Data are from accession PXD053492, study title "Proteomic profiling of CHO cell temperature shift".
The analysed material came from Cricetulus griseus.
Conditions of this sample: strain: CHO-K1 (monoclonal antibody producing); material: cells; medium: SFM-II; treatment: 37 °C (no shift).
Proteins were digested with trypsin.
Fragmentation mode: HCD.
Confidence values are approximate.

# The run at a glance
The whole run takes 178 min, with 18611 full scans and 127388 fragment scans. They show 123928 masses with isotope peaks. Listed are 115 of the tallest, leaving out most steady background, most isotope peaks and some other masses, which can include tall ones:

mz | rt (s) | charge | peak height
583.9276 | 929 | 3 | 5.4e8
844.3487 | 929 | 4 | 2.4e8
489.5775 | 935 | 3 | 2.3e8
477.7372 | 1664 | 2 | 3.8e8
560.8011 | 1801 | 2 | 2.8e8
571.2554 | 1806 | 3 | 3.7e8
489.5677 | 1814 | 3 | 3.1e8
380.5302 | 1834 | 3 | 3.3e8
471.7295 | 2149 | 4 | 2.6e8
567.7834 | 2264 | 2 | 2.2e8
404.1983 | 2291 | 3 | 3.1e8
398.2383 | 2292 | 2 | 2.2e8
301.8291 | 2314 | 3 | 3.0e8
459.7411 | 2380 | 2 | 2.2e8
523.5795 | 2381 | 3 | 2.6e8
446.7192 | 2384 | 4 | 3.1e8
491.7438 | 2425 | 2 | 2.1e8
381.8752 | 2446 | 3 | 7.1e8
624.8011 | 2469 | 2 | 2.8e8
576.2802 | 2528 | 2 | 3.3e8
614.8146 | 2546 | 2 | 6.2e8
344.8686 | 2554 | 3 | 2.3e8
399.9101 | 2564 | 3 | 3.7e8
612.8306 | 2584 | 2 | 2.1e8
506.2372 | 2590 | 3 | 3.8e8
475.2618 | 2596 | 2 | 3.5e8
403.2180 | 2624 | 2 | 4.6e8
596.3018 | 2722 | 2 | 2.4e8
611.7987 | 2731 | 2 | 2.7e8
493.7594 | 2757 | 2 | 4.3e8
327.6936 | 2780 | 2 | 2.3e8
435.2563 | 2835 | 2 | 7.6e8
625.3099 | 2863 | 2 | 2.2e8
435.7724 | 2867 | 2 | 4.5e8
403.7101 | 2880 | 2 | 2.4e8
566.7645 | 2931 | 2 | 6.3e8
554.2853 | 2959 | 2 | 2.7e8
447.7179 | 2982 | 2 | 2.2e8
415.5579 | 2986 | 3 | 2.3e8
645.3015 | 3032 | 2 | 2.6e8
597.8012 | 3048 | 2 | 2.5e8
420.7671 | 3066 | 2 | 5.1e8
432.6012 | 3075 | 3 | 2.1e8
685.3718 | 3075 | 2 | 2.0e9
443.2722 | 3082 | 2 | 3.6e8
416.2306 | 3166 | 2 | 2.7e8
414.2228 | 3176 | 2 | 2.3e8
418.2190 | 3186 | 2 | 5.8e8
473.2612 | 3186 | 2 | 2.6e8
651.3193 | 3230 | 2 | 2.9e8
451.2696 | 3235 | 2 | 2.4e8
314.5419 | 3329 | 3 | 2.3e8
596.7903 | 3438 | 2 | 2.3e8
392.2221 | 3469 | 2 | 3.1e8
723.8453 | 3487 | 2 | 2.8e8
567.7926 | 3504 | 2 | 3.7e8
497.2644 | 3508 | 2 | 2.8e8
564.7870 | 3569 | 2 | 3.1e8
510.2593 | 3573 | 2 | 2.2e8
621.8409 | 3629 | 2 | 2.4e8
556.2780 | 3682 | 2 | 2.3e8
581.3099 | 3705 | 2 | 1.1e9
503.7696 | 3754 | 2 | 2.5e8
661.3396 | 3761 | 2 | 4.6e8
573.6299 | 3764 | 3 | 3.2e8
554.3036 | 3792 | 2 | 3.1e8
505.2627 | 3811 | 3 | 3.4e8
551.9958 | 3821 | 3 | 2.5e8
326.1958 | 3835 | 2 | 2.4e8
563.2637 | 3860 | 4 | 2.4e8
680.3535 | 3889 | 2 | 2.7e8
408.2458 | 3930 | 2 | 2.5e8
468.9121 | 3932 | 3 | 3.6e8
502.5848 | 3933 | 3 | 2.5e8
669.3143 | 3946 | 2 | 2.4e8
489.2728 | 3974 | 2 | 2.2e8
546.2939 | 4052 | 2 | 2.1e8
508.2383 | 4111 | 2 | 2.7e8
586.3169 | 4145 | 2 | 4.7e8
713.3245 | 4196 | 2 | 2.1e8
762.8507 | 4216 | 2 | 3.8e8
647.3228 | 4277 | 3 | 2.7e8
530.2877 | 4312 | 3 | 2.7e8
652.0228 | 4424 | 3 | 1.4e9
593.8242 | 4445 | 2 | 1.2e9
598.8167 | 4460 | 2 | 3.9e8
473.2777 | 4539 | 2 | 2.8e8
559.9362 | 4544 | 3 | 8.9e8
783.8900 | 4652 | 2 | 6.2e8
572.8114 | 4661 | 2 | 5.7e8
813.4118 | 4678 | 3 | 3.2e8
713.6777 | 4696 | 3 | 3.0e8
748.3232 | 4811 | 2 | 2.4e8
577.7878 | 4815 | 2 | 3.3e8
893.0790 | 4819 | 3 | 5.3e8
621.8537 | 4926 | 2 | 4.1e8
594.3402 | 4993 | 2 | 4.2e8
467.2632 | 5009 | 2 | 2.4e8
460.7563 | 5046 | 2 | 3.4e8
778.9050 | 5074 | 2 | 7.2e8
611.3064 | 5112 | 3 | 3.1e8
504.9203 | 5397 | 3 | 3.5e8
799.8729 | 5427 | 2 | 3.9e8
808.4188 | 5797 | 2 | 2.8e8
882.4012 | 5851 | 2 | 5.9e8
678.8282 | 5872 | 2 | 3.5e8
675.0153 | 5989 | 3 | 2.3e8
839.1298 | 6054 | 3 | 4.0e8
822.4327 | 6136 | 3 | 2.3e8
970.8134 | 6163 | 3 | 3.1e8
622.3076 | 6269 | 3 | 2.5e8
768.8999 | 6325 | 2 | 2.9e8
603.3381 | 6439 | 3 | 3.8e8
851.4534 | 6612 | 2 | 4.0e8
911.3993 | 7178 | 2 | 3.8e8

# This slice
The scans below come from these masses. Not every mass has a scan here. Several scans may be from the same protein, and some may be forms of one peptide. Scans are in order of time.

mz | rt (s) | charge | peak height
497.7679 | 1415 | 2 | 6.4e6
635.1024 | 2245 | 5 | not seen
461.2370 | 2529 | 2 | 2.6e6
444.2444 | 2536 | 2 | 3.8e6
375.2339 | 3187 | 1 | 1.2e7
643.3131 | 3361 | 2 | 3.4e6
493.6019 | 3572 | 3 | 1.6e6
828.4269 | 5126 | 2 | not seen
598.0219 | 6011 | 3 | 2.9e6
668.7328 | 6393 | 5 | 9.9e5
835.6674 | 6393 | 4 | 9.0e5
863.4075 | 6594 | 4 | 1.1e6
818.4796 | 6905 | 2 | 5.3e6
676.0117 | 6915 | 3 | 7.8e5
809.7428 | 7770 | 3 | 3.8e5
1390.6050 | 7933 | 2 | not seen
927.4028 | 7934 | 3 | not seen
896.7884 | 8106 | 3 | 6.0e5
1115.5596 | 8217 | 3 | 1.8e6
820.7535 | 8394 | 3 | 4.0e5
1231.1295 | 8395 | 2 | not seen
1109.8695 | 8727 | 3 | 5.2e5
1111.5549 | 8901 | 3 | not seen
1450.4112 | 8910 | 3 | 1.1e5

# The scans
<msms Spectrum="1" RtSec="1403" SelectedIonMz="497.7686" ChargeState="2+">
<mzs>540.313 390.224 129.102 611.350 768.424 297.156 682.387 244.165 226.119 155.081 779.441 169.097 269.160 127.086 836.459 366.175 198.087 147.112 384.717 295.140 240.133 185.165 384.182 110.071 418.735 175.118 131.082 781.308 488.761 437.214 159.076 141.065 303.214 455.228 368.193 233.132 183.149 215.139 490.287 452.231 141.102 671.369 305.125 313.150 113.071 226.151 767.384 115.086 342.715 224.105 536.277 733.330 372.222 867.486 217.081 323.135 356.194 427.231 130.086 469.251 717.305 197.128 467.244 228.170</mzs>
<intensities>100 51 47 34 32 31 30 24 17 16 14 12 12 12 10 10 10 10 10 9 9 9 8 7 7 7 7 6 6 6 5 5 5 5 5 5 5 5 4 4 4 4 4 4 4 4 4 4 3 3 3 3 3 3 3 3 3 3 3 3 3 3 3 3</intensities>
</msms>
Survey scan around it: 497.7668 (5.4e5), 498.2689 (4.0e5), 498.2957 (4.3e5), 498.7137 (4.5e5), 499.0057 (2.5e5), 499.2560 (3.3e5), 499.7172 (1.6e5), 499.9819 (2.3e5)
Fragment assignments: {"147.112": "y1", "244.165": "y2", "372.222": "y3", "540.313": "y5", "611.350": "y6", "682.387": "y7", "779.441": "y8", "390.224": "y8(2+)", "836.459": "y9", "418.735": "y9(2+)", "159.076": "b2", "313.150": "b4", "455.228": "b6", "129.102": "y1-H2O", "130.086": "y1-NH3", "141.065": "b2-H2O", "198.087": "b3-H2O", "295.140": "b4-H2O", "366.175": "b5-H2O", "437.214": "b6-H2O", "131.082": "a2", "427.231": "a6", "488.761": "precursor-H2O(2+)", "127.086": "int GP-CO", "141.102": "int PA-CO", "155.081": "int GP", "169.097": "int PA", "226.119": "int QP", "240.133": "int PAA", "297.156": "int PAQ", "368.193": "int APAQ"}
Hits:
#1 ASGPAAPAQPK, 99%

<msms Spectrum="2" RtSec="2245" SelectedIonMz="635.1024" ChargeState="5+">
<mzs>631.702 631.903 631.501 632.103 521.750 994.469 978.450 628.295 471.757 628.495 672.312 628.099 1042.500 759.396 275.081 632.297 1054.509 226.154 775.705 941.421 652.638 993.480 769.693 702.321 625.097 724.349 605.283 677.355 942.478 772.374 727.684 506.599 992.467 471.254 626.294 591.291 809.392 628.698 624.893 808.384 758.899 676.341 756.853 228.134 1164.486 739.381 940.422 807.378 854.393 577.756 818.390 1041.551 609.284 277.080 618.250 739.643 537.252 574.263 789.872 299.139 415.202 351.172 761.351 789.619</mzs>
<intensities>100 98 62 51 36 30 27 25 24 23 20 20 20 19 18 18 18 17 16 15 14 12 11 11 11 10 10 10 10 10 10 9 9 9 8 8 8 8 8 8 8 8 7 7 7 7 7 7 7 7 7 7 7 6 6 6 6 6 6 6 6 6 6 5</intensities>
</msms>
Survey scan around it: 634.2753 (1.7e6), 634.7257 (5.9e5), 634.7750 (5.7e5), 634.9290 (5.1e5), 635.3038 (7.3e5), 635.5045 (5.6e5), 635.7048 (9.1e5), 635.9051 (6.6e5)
Fragment assignments: {"672.312": "y11(2+)", "772.374": "y13(2+)", "978.450": "y17(2+)", "652.638": "y17(3+)", "1042.500": "y18(2+)", "727.684": "y19(3+)", "775.705": "y21(3+)", "818.390": "y22(3+)", "591.291": "b5", "574.263": "b5-NH3", "702.321": "b6-NH3", "351.172": "b6-H2O(2+)", "415.202": "b7-H2O(2+)", "631.501": "precursor-H2O(5+)", "631.702": "precursor-NH3(5+)", "631.903": "precursor-NH3(5+) M+1", "632.103": "precursor-NH3(5+) M+2"}
Hits:
#1 QPLHDQQGSPKPGEESLSDRESQHKDEL, 90%

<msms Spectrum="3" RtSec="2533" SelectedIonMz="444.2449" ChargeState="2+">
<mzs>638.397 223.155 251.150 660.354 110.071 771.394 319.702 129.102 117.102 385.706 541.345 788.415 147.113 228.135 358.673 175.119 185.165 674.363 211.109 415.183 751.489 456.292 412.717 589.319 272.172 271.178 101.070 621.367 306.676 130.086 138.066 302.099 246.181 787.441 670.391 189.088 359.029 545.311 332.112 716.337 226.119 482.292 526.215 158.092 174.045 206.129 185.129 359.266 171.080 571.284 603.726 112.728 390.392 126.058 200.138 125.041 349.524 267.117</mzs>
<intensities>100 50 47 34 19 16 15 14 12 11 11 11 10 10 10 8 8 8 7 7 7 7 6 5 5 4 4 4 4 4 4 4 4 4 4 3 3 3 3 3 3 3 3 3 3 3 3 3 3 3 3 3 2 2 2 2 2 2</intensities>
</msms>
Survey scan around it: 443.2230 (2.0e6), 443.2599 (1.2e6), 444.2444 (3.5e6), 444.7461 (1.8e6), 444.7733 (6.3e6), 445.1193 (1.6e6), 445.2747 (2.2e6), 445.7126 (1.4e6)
Fragment assignments: {"147.113": "y1", "246.181": "y2", "359.266": "y3", "589.319": "y5", "660.354": "y6", "788.415": "y7", "228.135": "b2", "129.102": "y1-H2O", "130.086": "y1-NH3", "771.394": "y7-NH3", "385.706": "y7-H2O(2+)", "211.109": "b2-NH3", "200.138": "a2", "271.178": "a3", "302.099": "int ADD", "415.183": "int ADDL", "101.070": "immonium Q"}
Hits:
#1 VQADDLVK, 99%

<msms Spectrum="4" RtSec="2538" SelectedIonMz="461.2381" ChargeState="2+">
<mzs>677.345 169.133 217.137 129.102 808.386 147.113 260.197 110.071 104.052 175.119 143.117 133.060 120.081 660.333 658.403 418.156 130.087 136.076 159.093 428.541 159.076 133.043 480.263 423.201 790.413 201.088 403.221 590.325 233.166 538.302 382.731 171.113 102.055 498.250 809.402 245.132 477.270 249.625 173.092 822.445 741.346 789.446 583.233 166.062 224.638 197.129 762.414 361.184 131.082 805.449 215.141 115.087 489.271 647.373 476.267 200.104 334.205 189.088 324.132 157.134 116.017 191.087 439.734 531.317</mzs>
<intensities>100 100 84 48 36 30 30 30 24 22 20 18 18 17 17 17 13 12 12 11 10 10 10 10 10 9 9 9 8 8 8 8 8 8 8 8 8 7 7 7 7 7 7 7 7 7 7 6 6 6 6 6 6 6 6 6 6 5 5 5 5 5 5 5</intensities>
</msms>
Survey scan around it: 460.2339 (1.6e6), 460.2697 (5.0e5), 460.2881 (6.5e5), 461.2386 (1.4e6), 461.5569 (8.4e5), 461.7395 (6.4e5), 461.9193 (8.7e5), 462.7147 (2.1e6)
Fragment assignments: {"147.113": "y1", "260.197": "y2", "489.271": "y4", "677.345": "y6", "808.386": "y7", "245.132": "b2", "129.102": "y1-H2O", "130.087": "y1-NH3", "217.137": "a2", "418.156": "int STND", "104.052": "immonium M"}
Hits:
#1 LMSTNDLK, 99%

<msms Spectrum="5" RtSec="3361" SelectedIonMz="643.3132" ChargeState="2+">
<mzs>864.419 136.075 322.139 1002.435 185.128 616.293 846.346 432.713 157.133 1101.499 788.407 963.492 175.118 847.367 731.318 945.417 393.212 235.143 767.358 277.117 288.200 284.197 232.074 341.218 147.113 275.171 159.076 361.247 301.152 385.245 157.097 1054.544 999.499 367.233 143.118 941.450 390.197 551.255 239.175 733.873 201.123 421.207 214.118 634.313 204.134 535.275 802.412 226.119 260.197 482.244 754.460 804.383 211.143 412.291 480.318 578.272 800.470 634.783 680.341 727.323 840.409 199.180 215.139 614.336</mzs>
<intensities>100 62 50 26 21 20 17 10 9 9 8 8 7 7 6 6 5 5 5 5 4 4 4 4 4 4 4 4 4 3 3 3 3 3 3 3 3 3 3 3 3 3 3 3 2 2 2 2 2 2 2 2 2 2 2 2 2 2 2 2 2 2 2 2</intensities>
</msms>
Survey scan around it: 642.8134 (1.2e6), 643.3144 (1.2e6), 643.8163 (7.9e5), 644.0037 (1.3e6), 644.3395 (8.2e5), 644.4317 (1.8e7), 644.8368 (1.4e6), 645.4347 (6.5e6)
Fragment assignments: {"147.113": "y1", "204.134": "y2", "275.171": "y3", "390.197": "y4", "616.293": "y6", "731.318": "y7", "846.346": "y8", "945.417": "y9", "1002.435": "y10", "1101.499": "y11", "551.255": "y11(2+)", "185.128": "b2", "284.197": "b3", "341.218": "b4", "157.133": "a2", "634.313": "precursor-H2O(2+)"}
Hits:
#1 LAVGVDDPEDAGK, 99%

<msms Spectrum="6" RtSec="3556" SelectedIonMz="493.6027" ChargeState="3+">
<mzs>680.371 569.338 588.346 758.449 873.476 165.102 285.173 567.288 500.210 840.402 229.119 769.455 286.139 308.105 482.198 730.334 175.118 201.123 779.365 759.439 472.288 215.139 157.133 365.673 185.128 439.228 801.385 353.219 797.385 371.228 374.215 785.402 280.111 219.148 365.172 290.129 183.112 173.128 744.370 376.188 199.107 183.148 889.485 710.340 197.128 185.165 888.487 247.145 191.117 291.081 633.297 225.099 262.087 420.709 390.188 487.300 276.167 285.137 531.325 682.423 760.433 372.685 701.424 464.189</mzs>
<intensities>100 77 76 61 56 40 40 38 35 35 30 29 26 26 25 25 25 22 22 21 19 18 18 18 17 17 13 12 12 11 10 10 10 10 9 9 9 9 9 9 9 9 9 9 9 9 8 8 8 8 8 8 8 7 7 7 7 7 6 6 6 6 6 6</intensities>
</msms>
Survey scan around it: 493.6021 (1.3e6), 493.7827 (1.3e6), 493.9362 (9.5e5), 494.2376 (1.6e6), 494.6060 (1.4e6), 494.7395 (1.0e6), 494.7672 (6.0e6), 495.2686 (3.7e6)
Fragment assignments: {"175.118": "y1", "276.167": "y2", "472.288": "y4", "569.338": "y5", "285.173": "y5(2+)", "682.423": "y6", "769.455": "y7", "225.099": "b2", "500.210": "b5", "710.340": "b7", "797.385": "b8", "482.198": "b5-H2O", "290.129": "b6-H2O(2+)", "779.365": "b8-H2O", "390.188": "b8-H2O(2+)"}
Hits:
#1 HSTSSPISLPPVTR, 99%
Likely also present: IDGITIQAR (2+), giving b2 229.119, b3 286.139, y3 374.215, y4 487.300, y5 588.346, y7 758.449, y8 873.476

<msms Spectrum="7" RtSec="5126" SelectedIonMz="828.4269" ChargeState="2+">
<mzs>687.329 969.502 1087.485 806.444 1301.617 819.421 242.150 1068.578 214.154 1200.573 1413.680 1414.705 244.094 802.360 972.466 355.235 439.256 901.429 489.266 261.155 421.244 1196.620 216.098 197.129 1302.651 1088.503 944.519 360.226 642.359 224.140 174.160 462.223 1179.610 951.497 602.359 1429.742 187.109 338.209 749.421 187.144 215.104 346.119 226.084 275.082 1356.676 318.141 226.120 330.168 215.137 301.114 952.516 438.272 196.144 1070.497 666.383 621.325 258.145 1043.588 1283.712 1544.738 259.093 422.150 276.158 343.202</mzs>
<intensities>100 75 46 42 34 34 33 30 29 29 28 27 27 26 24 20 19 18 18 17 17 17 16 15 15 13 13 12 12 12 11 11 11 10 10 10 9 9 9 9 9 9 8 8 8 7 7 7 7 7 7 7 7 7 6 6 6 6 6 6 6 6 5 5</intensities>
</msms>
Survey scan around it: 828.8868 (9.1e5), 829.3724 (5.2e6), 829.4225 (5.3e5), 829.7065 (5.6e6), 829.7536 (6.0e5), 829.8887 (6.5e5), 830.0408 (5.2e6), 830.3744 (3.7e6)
Fragment assignments: {"276.158": "y2", "462.223": "y4", "687.329": "y6", "802.360": "y7", "901.429": "y8", "972.466": "y9", "1087.485": "y10", "1200.573": "y11", "1301.617": "y12", "1414.705": "y13", "242.150": "b2", "355.235": "b3", "258.145": "y2-H2O", "224.140": "b2-H2O", "338.209": "b3-NH3", "438.272": "b4-H2O", "439.256": "b4-NH3", "666.383": "b6-H2O", "952.516": "b9-NH3", "214.154": "a2", "819.421": "precursor-H2O(2+)", "187.109": "int VD-CO", "187.144": "int LT-CO", "197.129": "int LT-H2O", "215.104": "int VD", "215.137": "int LT", "226.120": "int PQ", "259.093": "int EE", "330.168": "int TLD"}
Hits:
#1 QLLTLDAVDPQGEEK, 99%

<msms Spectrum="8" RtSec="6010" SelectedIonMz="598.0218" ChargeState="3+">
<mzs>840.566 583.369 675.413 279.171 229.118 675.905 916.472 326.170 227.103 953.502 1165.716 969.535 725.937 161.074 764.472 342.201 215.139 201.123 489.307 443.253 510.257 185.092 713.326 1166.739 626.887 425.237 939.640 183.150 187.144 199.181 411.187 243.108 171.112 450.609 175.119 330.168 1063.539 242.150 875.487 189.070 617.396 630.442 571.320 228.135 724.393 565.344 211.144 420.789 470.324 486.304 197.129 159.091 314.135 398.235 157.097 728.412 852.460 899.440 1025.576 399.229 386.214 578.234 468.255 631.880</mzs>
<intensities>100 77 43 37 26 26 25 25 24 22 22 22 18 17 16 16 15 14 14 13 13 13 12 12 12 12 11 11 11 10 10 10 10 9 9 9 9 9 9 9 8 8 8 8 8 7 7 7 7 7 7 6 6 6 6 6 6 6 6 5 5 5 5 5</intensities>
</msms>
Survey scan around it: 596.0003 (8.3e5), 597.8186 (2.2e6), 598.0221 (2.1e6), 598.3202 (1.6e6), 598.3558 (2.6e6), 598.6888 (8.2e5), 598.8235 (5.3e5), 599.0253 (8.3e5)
Fragment assignments: {"175.119": "y1", "630.442": "y5", "840.566": "y7", "420.789": "y7(2+)", "939.640": "y8", "470.324": "y8(2+)", "1165.716": "y10", "583.369": "y10(2+)", "626.887": "y11(2+)", "675.413": "y12(2+)", "725.937": "y13(2+)", "229.118": "b2", "342.201": "b3", "443.253": "b4", "724.393": "b7", "425.237": "b4-H2O", "201.123": "a2", "157.097": "int PS-CO", "183.150": "int PL-CO", "185.092": "int PS", "187.144": "int LT-CO", "197.129": "int VP", "211.144": "int PL", "215.139": "int LT", "227.103": "int PE", "314.135": "int SPE", "326.170": "int PEV", "330.168": "int DLT", "411.187": "int PSPE", "510.257": "int PSPEV"}
Hits:
#1 LDLTPSPEVPLTILKR, 99%

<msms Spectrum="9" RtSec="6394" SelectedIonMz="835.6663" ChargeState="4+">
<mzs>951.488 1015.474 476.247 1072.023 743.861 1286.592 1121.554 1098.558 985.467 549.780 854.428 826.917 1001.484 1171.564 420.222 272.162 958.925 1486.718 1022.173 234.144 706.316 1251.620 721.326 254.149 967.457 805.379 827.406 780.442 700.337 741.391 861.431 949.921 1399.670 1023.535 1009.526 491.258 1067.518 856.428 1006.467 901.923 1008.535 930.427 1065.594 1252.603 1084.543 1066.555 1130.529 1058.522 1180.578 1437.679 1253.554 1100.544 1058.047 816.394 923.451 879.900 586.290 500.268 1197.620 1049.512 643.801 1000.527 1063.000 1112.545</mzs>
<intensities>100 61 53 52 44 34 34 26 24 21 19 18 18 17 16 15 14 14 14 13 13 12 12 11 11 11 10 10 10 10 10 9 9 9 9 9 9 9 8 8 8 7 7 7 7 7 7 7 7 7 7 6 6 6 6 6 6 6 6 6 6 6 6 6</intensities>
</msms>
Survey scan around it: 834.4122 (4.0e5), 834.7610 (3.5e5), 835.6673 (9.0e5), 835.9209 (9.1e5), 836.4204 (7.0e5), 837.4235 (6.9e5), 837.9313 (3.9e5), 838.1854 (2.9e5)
Fragment assignments: {"854.428": "y7", "951.488": "y8", "476.247": "y8(2+)", "1098.558": "y9", "549.780": "y9(2+)", "1197.620": "y10", "721.326": "b7", "967.457": "b9", "1130.529": "b10", "879.900": "b16(2+)", "930.427": "b17(2+)", "958.925": "b18(2+)", "1015.474": "b19(2+)", "1072.023": "b20(2+)", "1121.554": "b21(2+)", "1180.578": "y10-NH3", "1023.535": "y19-NH3(2+)", "949.921": "b18-H2O(2+)", "1006.467": "b19-H2O(2+)", "1063.000": "b20-H2O(2+)", "1112.545": "b21-H2O(2+)", "254.149": "int TGL-H2O", "272.162": "int TGL", "706.316": "int PNEDLH"}
Hits:
#1 SGPQDHVFVYFTDHGATGLLVFPNEDLHVK, 90%

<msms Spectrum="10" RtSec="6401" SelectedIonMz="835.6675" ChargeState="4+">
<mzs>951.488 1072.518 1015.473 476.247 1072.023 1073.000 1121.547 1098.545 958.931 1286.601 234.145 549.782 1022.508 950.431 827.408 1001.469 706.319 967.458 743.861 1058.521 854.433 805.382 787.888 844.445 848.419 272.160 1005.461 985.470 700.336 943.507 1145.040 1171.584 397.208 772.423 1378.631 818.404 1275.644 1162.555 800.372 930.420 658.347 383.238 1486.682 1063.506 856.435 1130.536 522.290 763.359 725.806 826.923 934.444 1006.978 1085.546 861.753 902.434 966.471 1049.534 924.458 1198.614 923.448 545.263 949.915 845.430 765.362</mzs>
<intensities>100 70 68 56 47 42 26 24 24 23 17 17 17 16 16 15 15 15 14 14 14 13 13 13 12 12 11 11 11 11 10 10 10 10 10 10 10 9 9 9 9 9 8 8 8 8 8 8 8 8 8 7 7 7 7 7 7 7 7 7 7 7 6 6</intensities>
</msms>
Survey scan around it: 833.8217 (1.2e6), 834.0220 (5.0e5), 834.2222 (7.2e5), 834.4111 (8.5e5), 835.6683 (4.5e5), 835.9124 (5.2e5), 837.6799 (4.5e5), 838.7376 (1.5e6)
Same precursor as scan 9 and at about the same time. Recurring here: scan 9's b19(2+), b20(2+), b21(2+), y7, y8, y8(2+), y9 and y9(2+).
Fragment assignments: {"383.238": "y3", "854.433": "y7", "951.488": "y8", "476.247": "y8(2+)", "1098.545": "y9", "549.782": "y9(2+)", "967.458": "b9", "1130.536": "b10", "1378.631": "b12", "930.420": "b17(2+)", "958.931": "b18(2+)", "1015.473": "b19(2+)", "1072.023": "b20(2+)", "1121.547": "b21(2+)", "950.431": "b9-NH3", "949.915": "b18-H2O(2+)", "1063.506": "b20-NH3(2+)", "272.160": "int TGL", "706.319": "int PNEDLH", "1072.518": "b20(2+) M+1"}
Hits:
#1 SGPQDHVFVYFTDHGATGLLVFPNEDLHVK, 90%

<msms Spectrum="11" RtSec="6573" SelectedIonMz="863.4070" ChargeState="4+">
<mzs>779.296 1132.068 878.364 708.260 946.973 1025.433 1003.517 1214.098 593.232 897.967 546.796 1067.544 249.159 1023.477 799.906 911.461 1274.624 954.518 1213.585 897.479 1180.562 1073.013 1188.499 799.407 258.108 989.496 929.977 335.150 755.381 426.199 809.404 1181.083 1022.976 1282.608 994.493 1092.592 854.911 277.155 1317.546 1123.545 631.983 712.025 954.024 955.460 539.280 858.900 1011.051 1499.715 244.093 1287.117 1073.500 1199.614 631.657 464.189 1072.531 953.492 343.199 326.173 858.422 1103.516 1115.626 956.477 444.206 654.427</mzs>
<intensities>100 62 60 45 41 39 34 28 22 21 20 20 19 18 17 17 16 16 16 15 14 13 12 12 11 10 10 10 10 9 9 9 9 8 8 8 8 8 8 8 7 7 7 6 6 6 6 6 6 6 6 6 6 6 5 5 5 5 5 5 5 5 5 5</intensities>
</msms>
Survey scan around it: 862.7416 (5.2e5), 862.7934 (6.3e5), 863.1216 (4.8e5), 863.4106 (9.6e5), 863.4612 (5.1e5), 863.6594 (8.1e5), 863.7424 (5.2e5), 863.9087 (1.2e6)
Fragment assignments: {"335.150": "y2", "464.189": "y3", "593.232": "y4", "708.260": "y5", "779.296": "y6", "878.364": "y7", "1025.433": "y8", "1188.499": "y9", "1317.546": "y10", "277.155": "b2", "1274.624": "b11", "911.461": "b16(2+)", "946.973": "b17(2+)", "631.657": "b17(3+)", "1003.517": "b18(2+)", "1067.544": "b19(2+)", "712.025": "b19(3+)", "1132.068": "b20(2+)", "1213.585": "b21(2+)", "809.404": "b21(3+)", "1287.117": "b22(2+)", "858.422": "b22(3+)", "994.493": "b18-H2O(2+)", "1123.545": "b20-NH3(2+)", "249.159": "a2", "858.900": "precursor-H2O(4+)", "258.108": "int QE", "426.199": "int PQEA"}
Hits:
#1 LYSEEKPQEAVPHLEAALQEYFVADEEC[Carbamidomethyl]R, 99%

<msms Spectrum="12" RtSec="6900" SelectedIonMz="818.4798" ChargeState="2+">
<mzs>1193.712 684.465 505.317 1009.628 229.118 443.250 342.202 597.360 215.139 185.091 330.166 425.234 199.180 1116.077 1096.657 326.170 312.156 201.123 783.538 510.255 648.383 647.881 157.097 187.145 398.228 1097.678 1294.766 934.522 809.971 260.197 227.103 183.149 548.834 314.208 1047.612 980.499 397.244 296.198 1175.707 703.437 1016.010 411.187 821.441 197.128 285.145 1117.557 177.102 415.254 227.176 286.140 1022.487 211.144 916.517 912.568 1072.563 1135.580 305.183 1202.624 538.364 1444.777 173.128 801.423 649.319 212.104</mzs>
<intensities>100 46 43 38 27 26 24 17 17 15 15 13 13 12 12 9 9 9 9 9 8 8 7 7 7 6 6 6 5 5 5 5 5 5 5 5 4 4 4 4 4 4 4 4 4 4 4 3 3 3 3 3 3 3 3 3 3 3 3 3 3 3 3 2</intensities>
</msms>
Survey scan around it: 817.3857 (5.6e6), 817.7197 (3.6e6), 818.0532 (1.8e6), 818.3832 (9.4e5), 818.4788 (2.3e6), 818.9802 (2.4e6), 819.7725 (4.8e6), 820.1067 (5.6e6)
Relative to scan 8, the neutral mass is about 156.10 Da lighter. Shared peaks include scan 8's b2, b3 and b4. Shifted by that mass, divided by the ion's charge: that scan's y7 to 684.465 (y6 here), y8 to 783.538 (y7 here), y10 to 1009.628 (y9 here), y10(2+) to 505.317 (y9(2+) here), y11(2+) to 548.834 (y10(2+) here).
Fragment assignments: {"260.197": "y2", "684.465": "y6", "783.538": "y7", "912.568": "y8", "1009.628": "y9", "505.317": "y9(2+)", "1096.657": "y10", "548.834": "y10(2+)", "1193.712": "y11", "597.360": "y11(2+)", "1294.766": "y12", "647.881": "y12(2+)", "229.118": "b2", "342.202": "b3", "443.250": "b4", "1175.707": "y11-H2O", "425.234": "b4-H2O", "201.123": "a2", "314.208": "a3", "415.254": "a4", "809.971": "precursor-NH3(2+)", "157.097": "int PS-CO", "183.149": "int PL-CO", "185.091": "int PS", "187.145": "int LT-CO", "197.128": "int VP", "199.180": "int IL-CO", "211.144": "int PL", "215.139": "int LT", "227.103": "int PE", "227.176": "int IL", "286.140": "int TPS", "312.156": "int DLT-H2O", "326.170": "int PEV", "330.166": "int DLT", "411.187": "int PSPE", "510.255": "int PSPEV", "648.383": "y12(2+) M+1"}
Hits:
#1 LDLTPSPEVPLTILK, 99%
Likely also present: QLIDSNPNQPLVILEMESGASAK (3+), giving y3 305.183, y7 649.319, y10 1022.487, y14 1444.777

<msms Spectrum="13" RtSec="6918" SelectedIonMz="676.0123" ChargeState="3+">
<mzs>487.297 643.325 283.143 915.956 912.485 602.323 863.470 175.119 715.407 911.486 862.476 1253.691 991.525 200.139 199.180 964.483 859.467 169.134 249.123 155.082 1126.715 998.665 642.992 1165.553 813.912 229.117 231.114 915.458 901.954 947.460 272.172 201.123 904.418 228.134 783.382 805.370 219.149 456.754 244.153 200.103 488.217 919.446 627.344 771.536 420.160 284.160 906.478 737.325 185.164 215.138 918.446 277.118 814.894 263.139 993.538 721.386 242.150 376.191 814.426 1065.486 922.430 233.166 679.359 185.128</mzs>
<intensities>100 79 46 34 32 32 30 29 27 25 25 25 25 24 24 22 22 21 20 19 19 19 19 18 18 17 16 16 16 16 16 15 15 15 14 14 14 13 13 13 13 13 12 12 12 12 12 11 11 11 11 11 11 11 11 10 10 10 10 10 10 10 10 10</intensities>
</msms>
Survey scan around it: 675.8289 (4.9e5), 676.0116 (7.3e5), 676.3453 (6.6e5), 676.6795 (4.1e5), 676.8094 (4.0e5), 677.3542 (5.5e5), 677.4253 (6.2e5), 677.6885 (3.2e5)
Fragment assignments: {"175.119": "y1", "487.297": "y4", "244.153": "y4(2+)", "602.323": "y5", "715.407": "y6", "862.476": "y7", "991.525": "y8", "915.458": "y16(2+)", "642.992": "y17(3+)", "922.430": "b9", "904.418": "b9-H2O", "169.134": "a2", "488.217": "int PGFGE", "915.956": "y16(2+) M+1"}
Hits:
#1 VPGFGETFSLEFLDPSKR, 90%

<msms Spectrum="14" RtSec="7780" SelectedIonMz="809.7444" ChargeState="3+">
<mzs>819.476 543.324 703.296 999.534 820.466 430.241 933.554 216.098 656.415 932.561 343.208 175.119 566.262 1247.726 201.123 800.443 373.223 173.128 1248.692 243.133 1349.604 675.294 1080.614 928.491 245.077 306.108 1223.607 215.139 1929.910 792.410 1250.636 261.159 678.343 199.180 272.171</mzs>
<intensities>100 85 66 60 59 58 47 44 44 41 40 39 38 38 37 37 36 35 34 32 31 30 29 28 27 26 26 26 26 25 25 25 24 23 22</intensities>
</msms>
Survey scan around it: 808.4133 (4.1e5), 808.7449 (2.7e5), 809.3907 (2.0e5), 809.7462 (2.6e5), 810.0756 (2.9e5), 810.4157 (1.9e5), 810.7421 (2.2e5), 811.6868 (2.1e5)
Fragment assignments: {"175.119": "y1", "272.171": "y2", "343.208": "y3", "430.241": "y4", "543.324": "y5", "656.415": "y6", "819.476": "y7", "932.561": "y8", "1247.726": "y11", "201.123": "b2", "678.343": "b7", "173.128": "a2", "216.098": "int SQ", "261.159": "int FL"}
Hits:
#1 SLASYGVSQDGDPAFLYLLSAPR, 99%

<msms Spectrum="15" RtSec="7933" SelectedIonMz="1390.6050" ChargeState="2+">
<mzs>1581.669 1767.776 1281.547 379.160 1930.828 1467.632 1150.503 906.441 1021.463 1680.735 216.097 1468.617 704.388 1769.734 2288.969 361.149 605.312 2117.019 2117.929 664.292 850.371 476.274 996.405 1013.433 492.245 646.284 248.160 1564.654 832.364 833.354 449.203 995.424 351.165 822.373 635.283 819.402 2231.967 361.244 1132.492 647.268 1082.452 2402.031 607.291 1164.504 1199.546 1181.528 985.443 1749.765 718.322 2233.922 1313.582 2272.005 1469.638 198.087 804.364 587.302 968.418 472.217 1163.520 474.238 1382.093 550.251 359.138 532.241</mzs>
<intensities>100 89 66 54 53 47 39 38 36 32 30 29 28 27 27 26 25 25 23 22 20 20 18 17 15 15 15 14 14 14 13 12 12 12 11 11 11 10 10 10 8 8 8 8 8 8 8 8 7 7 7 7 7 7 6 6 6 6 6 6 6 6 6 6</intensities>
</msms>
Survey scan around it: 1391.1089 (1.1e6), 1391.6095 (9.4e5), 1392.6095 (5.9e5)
Fragment assignments: {"248.160": "y2", "361.244": "y3", "476.274": "y4", "605.312": "y5", "704.388": "y6", "819.402": "y7", "906.441": "y8", "1021.463": "y9", "1150.503": "y10", "1281.547": "y11", "1467.632": "y12", "1581.669": "y13", "1680.735": "y14", "1767.776": "y15", "1930.828": "y16", "2231.967": "y18", "2288.969": "y19", "2402.031": "y20", "216.097": "b2", "379.160": "b3", "492.245": "b4", "664.292": "b6", "850.371": "b7", "1013.433": "b8", "1199.546": "b10", "1313.582": "b11", "587.302": "y5-H2O", "1132.492": "y10-H2O", "1564.654": "y13-NH3", "1749.765": "y15-H2O", "198.087": "b2-H2O", "361.149": "b3-H2O", "474.238": "b4-H2O", "532.241": "b5-NH3", "646.284": "b6-H2O", "647.268": "b6-NH3", "832.364": "b7-H2O", "833.354": "b7-NH3", "995.424": "b8-H2O", "996.405": "b8-NH3", "1082.452": "b9-H2O", "1181.528": "b10-H2O", "351.165": "a3", "822.373": "a7", "985.443": "a8", "1382.093": "precursor-NH3(2+)", "449.203": "int YLGD", "472.217": "int LGDW"}
Hits:
#1 NTYLGDWYSVNWMEDSDVEDLTK, 99%

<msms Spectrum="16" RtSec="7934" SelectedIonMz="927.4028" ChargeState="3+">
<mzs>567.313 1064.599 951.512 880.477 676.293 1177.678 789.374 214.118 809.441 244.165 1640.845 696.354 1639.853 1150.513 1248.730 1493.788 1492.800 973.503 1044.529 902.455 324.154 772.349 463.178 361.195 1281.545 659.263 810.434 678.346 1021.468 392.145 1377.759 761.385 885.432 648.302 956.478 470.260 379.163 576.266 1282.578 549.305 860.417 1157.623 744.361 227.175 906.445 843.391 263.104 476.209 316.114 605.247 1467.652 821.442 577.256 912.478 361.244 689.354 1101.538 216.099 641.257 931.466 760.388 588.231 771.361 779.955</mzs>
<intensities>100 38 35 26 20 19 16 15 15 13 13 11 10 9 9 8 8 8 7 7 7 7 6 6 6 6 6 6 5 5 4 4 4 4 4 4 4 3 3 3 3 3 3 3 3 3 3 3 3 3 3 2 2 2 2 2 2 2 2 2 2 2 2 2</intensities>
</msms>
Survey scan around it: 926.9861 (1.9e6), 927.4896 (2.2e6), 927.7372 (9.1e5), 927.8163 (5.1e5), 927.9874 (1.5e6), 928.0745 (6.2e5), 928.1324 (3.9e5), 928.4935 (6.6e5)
The same neutral mass as scan 15, in a different charge state and at about the same time. The peaks in common include scan 15's b2, b3, y3, y8, y9, y10, y11 and y12.
Fragment assignments: {"361.244": "y3", "906.445": "y8", "1021.468": "y9", "1150.513": "y10", "1281.545": "y11", "1467.652": "y12", "216.099": "b2", "379.163": "b3"}
Hits:
#1 NTYLGDWYSVNWMEDSDVEDLTK, 90%
Likely also present: NVFDEAILAALEPPEPK (2+), giving b2 214.118, y2 244.165, y4 470.260, y5 567.313, b6 676.293, y6 696.354, y7 809.441, y8 880.477, y9 951.512, b9 973.503, y10 1064.599, b11 1157.623, y11 1177.678, y12 1248.730, y13 1377.759, y14 1492.800, y15 1639.853

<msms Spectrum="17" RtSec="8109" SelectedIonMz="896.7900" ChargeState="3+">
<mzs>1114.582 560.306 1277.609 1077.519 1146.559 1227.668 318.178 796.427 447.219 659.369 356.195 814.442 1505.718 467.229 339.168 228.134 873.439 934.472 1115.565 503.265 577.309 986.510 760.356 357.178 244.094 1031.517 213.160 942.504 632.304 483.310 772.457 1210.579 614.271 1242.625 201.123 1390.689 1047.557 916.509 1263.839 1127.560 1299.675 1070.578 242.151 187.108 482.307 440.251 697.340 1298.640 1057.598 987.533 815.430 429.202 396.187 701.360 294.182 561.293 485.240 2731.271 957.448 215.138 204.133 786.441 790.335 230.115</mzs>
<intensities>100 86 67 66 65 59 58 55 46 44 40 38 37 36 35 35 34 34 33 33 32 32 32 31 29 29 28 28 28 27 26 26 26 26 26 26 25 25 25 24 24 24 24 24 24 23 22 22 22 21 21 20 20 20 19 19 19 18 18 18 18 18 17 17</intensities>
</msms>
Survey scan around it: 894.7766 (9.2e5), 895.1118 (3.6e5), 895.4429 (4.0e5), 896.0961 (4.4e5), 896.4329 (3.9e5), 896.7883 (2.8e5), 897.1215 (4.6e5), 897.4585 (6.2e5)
Fragment assignments: {"204.133": "y2", "318.178": "y3", "447.219": "y4", "560.306": "y5", "659.369": "y6", "772.457": "y7", "916.509": "y9", "1031.517": "y10", "1146.559": "y11", "1277.609": "y12", "1390.689": "y13", "1505.718": "y14", "228.134": "b2", "356.195": "b3", "503.265": "b4", "701.360": "b6", "814.442": "b7", "942.504": "b8", "187.108": "y2-NH3", "429.202": "y4-H2O", "339.168": "b3-NH3", "796.427": "b7-H2O", "201.123": "int SL", "213.160": "int LV", "215.138": "int TI", "242.151": "int IQ", "244.094": "int QD", "357.178": "int LQD", "440.251": "int PTIQ"}
Hits:
#1 QVQFPTIQLQDLMDDGSLVLENGK, 98%

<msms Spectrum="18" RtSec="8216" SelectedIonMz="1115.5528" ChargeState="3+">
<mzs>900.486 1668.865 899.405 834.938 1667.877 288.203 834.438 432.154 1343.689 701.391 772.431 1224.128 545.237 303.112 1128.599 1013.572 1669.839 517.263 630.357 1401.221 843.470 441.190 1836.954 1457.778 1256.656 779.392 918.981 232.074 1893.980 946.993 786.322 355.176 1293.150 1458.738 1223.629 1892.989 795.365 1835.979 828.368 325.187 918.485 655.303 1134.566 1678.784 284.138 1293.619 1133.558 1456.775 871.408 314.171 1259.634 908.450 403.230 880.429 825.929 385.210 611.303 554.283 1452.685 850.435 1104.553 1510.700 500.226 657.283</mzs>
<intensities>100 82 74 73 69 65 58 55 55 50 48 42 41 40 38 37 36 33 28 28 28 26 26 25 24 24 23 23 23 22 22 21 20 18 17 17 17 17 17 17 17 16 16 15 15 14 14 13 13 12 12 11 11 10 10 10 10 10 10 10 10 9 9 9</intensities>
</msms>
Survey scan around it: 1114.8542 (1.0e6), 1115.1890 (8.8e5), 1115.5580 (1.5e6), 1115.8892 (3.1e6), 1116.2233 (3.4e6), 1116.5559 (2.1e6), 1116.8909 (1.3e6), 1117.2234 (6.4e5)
Fragment assignments: {"288.203": "y2", "403.230": "y3", "630.357": "y5", "701.391": "y6", "772.431": "y7", "843.470": "y8", "900.486": "y9", "1013.572": "y10", "1128.599": "y11", "1256.656": "y12", "1343.689": "y13", "1456.775": "y14", "1667.877": "y16", "834.438": "y16(2+)", "918.485": "y18(2+)", "1892.989": "y19", "946.993": "y19(2+)", "1223.629": "y24(2+)", "232.074": "b2", "303.112": "b3", "432.154": "b4", "545.237": "b5", "828.368": "b7", "899.405": "b8", "1452.685": "b13", "825.929": "y16-NH3(2+)", "871.408": "a8", "284.138": "int PW", "314.171": "int AEL", "325.187": "int PNL", "355.176": "int PWA", "385.210": "int AAEL", "554.283": "int PDLDL", "611.303": "int PDLDLG", "655.303": "int PNLSQD", "834.938": "y16(2+) M+1", "918.981": "y18(2+) M+1", "1224.128": "y24(2+) M+1", "1893.980": "y19 M+1"}
Hits:
#1 C[Carbamidomethyl]AAELPWAPDLDLGPAPNLSQDLGAAALNDLR, 99%

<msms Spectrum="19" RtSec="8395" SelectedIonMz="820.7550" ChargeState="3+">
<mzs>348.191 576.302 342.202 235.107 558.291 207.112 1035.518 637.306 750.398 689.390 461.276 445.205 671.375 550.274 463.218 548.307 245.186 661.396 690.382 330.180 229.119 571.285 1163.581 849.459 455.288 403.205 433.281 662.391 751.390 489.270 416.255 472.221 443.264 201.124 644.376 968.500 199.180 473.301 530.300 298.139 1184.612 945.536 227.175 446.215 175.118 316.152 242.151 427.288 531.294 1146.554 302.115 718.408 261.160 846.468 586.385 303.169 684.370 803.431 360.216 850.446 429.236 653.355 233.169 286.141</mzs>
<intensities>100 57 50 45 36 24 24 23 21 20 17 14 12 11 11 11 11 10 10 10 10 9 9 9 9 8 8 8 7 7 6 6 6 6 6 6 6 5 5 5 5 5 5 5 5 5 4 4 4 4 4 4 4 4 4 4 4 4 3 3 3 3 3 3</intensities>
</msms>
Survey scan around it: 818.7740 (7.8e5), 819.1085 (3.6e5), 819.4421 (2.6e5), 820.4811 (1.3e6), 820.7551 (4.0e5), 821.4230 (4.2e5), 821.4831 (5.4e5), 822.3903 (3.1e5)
Fragment assignments: {"175.118": "y1", "403.205": "y4", "550.274": "y5", "637.306": "y6", "750.398": "y7", "849.459": "y8", "1035.518": "y10", "1163.581": "y11", "803.431": "y15(2+)", "472.221": "b4", "571.285": "b5", "684.370": "b6", "1184.612": "b11", "1146.554": "y11-NH3"}
Hits:
#1 AVWDVLGNLSEIQGEVLSFGGNR, 99%

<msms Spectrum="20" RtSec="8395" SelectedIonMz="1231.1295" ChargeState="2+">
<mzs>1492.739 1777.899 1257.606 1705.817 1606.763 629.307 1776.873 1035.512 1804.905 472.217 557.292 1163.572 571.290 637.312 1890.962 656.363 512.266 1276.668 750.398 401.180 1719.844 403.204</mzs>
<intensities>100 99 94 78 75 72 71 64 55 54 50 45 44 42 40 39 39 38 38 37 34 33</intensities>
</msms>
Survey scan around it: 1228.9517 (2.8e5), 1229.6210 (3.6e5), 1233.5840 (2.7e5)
Fragment assignments: {"403.204": "y4", "637.312": "y6", "750.398": "y7", "1035.512": "y10", "1163.572": "y11", "1276.668": "y12", "1492.739": "y14", "1719.844": "y16", "1776.873": "y17", "472.217": "b4", "571.290": "b5", "401.180": "int VWD"}
Hits:
#1 AVWDVLGNLSEIQGEVLSFGGNR isolated at M+1, 98%

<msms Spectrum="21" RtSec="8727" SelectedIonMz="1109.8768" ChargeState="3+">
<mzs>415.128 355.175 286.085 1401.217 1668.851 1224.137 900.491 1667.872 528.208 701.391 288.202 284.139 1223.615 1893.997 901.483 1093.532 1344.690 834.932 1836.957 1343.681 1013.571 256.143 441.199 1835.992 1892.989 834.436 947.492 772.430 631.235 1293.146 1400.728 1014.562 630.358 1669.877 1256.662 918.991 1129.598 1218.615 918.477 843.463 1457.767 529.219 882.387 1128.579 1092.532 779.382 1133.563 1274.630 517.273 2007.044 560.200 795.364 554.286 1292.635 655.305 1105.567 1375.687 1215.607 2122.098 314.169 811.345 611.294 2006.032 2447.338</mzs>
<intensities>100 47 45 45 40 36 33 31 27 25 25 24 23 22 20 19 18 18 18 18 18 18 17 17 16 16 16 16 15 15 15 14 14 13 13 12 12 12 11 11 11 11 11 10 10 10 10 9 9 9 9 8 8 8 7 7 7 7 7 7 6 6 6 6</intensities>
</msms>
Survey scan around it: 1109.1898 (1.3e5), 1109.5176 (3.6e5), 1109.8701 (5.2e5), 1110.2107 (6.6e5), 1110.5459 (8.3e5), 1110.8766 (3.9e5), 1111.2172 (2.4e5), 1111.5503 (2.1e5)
Against scan 18, this peptide measures about 17.03 Da lighter. Recurring here: that scan's y11, y12, y13, y16, y16(2+), y18(2+), y19 and y24(2+). Moved by the same mass: that scan's b3 to 286.085, b4 to 415.128, b5 to 528.208, b7 to 811.345, b8 to 882.387.
Fragment assignments: {"288.202": "y2", "517.273": "y4", "630.358": "y5", "701.391": "y6", "772.430": "y7", "843.463": "y8", "900.491": "y9", "1013.571": "y10", "1128.579": "y11", "1256.662": "y12", "1343.681": "y13", "1667.872": "y16", "834.436": "y16(2+)", "1835.992": "y18", "918.477": "y18(2+)", "1892.989": "y19", "2006.032": "y20", "1223.615": "y24(2+)", "1400.728": "y27(2+)", "286.085": "b3", "415.128": "b4", "528.208": "b5", "811.345": "b7", "882.387": "b8", "256.143": "int PW-CO", "284.139": "int PW", "314.169": "int AEL", "355.175": "int PWA", "441.199": "int PDLD", "655.305": "int PNLSQD", "834.932": "y16(2+) M+1", "1344.690": "y13 M+1", "1401.217": "y27(2+) M+1", "1893.997": "y19 M+1", "2007.044": "y20 M+1"}
Hits:
#1 C[Pyro-carbamidomethyl]AAELPWAPDLDLGPAPNLSQDLGAAALNDLR, 70%
#2 anything else, 30%

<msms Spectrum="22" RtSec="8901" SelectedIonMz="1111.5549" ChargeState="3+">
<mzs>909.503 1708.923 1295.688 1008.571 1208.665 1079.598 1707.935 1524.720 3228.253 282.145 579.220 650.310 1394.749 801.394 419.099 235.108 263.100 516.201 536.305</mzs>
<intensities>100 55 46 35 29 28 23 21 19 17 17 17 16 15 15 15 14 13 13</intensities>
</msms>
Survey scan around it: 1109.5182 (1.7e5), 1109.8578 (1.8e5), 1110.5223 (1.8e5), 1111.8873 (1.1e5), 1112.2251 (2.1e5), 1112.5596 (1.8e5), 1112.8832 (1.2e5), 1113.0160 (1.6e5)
Fragment assignments: {"536.305": "y4", "909.503": "y7", "1008.571": "y8", "1079.598": "y9", "1208.665": "y10", "1295.688": "y11", "1707.935": "y15", "263.100": "b2", "579.220": "b5", "1524.720": "b14", "235.108": "a2"}
Hits:
#1 DFMNAFDSGVDVLLTPTTLSEAVPYLEFIK, 90%

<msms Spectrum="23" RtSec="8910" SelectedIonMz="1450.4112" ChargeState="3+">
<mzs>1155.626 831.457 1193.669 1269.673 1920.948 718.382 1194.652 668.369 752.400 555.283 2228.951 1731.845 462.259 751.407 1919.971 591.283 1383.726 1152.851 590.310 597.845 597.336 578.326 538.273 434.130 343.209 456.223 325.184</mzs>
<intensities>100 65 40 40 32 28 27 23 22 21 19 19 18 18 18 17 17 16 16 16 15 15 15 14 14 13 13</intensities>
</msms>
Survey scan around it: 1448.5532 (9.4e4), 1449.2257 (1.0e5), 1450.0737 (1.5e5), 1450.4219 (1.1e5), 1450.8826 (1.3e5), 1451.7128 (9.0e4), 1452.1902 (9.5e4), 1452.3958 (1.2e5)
Fragment assignments: {"462.259": "y4", "590.310": "y5", "718.382": "y6", "831.457": "y7", "1155.626": "y10", "578.326": "y10(2+)", "1269.673": "y11", "1919.971": "y17", "456.223": "b4", "555.283": "b5", "668.369": "b6", "751.407": "b7-H2O", "752.400": "b7-NH3", "325.184": "int LNP"}
Hits:
#1 INNNVLTIDQANDLVTTVFNEVTSSFDLNPQVLQQLDSK isolated at M+2, 75%
#2 INNNVLTIDQAN[Deamidated]DLVTTVFNEVTSSFDLNPQVLQQLDSK isolated at M+1, 5%
#3 INNNVLTIDQANDLVTTVFN[Deamidated]EVTSSFDLNPQVLQQLDSK isolated at M+1, 5%
#4 anything else, 15%

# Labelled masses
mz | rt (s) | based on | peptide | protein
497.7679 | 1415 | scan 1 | ASGPAAPAQPK | H1.10 linker histone (A0A8C2M9P6)
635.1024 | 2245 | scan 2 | QPLHDQQGSPKPGEESLSDRESQHKDEL | P3h1
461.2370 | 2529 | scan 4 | LMSTNDLK | Lgmn
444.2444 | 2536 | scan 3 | VQADDLVK | P3h1
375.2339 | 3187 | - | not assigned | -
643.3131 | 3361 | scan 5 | LAVGVDDPEDAGK | Lgmn
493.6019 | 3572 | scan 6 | HSTSSPISLPPVTR | Lgmn
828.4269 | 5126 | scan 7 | QLLTLDAVDPQGEEK | Bag5
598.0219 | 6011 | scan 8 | LDLTPSPEVPLTILKR | Lgmn
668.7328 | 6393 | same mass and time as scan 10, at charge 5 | SGPQDHVFVYFTDHGATGLLVFPNEDLHVK | Lgmn
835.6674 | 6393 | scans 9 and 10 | SGPQDHVFVYFTDHGATGLLVFPNEDLHVK | Lgmn
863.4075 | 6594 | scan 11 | LYSEEKPQEAVPHLEAALQEYFVADEEC[Carbamidomethyl]R | P3h1
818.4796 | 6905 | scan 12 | LDLTPSPEVPLTILK | Lgmn
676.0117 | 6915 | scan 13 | VPGFGETFSLEFLDPSKR | Pla2g15
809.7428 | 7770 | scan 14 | SLASYGVSQDGDPAFLYLLSAPR | Sharpin
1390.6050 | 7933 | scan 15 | NTYLGDWYSVNWMEDSDVEDLTK | Lgmn
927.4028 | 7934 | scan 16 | NTYLGDWYSVNWMEDSDVEDLTK | Lgmn
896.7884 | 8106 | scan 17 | QVQFPTIQLQDLMDDGSLVLENGK | Qrsl1
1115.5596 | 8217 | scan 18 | C[Carbamidomethyl]AAELPWAPDLDLGPAPNLSQDLGAAALNDLR | P3h1
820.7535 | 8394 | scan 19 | AVWDVLGNLSEIQGEVLSFGGNR | Bag5
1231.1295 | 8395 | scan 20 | AVWDVLGNLSEIQGEVLSFGGNR isolated at M+1 | Bag5
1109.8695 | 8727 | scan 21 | C[Pyro-carbamidomethyl]AAELPWAPDLDLGPAPNLSQDLGAAALNDLR (uncertain) | P3h1, if the peptide is right
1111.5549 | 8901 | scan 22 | DFMNAFDSGVDVLLTPTTLSEAVPYLEFIK | Qrsl1
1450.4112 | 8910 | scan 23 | INNNVLTIDQANDLVTTVFNEVTSSFDLNPQVLQQLDSK isolated at M+2 (uncertain) | Btaf1

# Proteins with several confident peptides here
- Scans 2, 3, 11 and 18: 4 peptides of procollagen-proline 3-dioxygenase (P3h1, A0A9J7FC26). These scans cover residues 80-111, 218-246, 717-724 and 738-765 of its 765 residues. Scan 21 may belong here too.
- Scans 4, 5, 6, 8, 9, 10, 12, 15 and 16: 7 peptides of Legumain (Lgmn, G3I1H5). These scans cover residues 21-33, 140-169, 231-253, 293-322 and 324-331 of its 438 residues.
- Scans 7, 19 and 20: 2 peptides of BAG family molecular chaperone regulator 5 (Bag5, A0A9J7G020). These scans cover residues 381-403 and 418-432 of its 460 residues.
- Scans 17 and 22: 2 peptides of Glutamyl-tRNA(Gln) amidotransferase subunit A, mitochondrial (Qrsl1, G3GXJ1). These scans cover residues 402-431 and 493-516 of its 523 residues.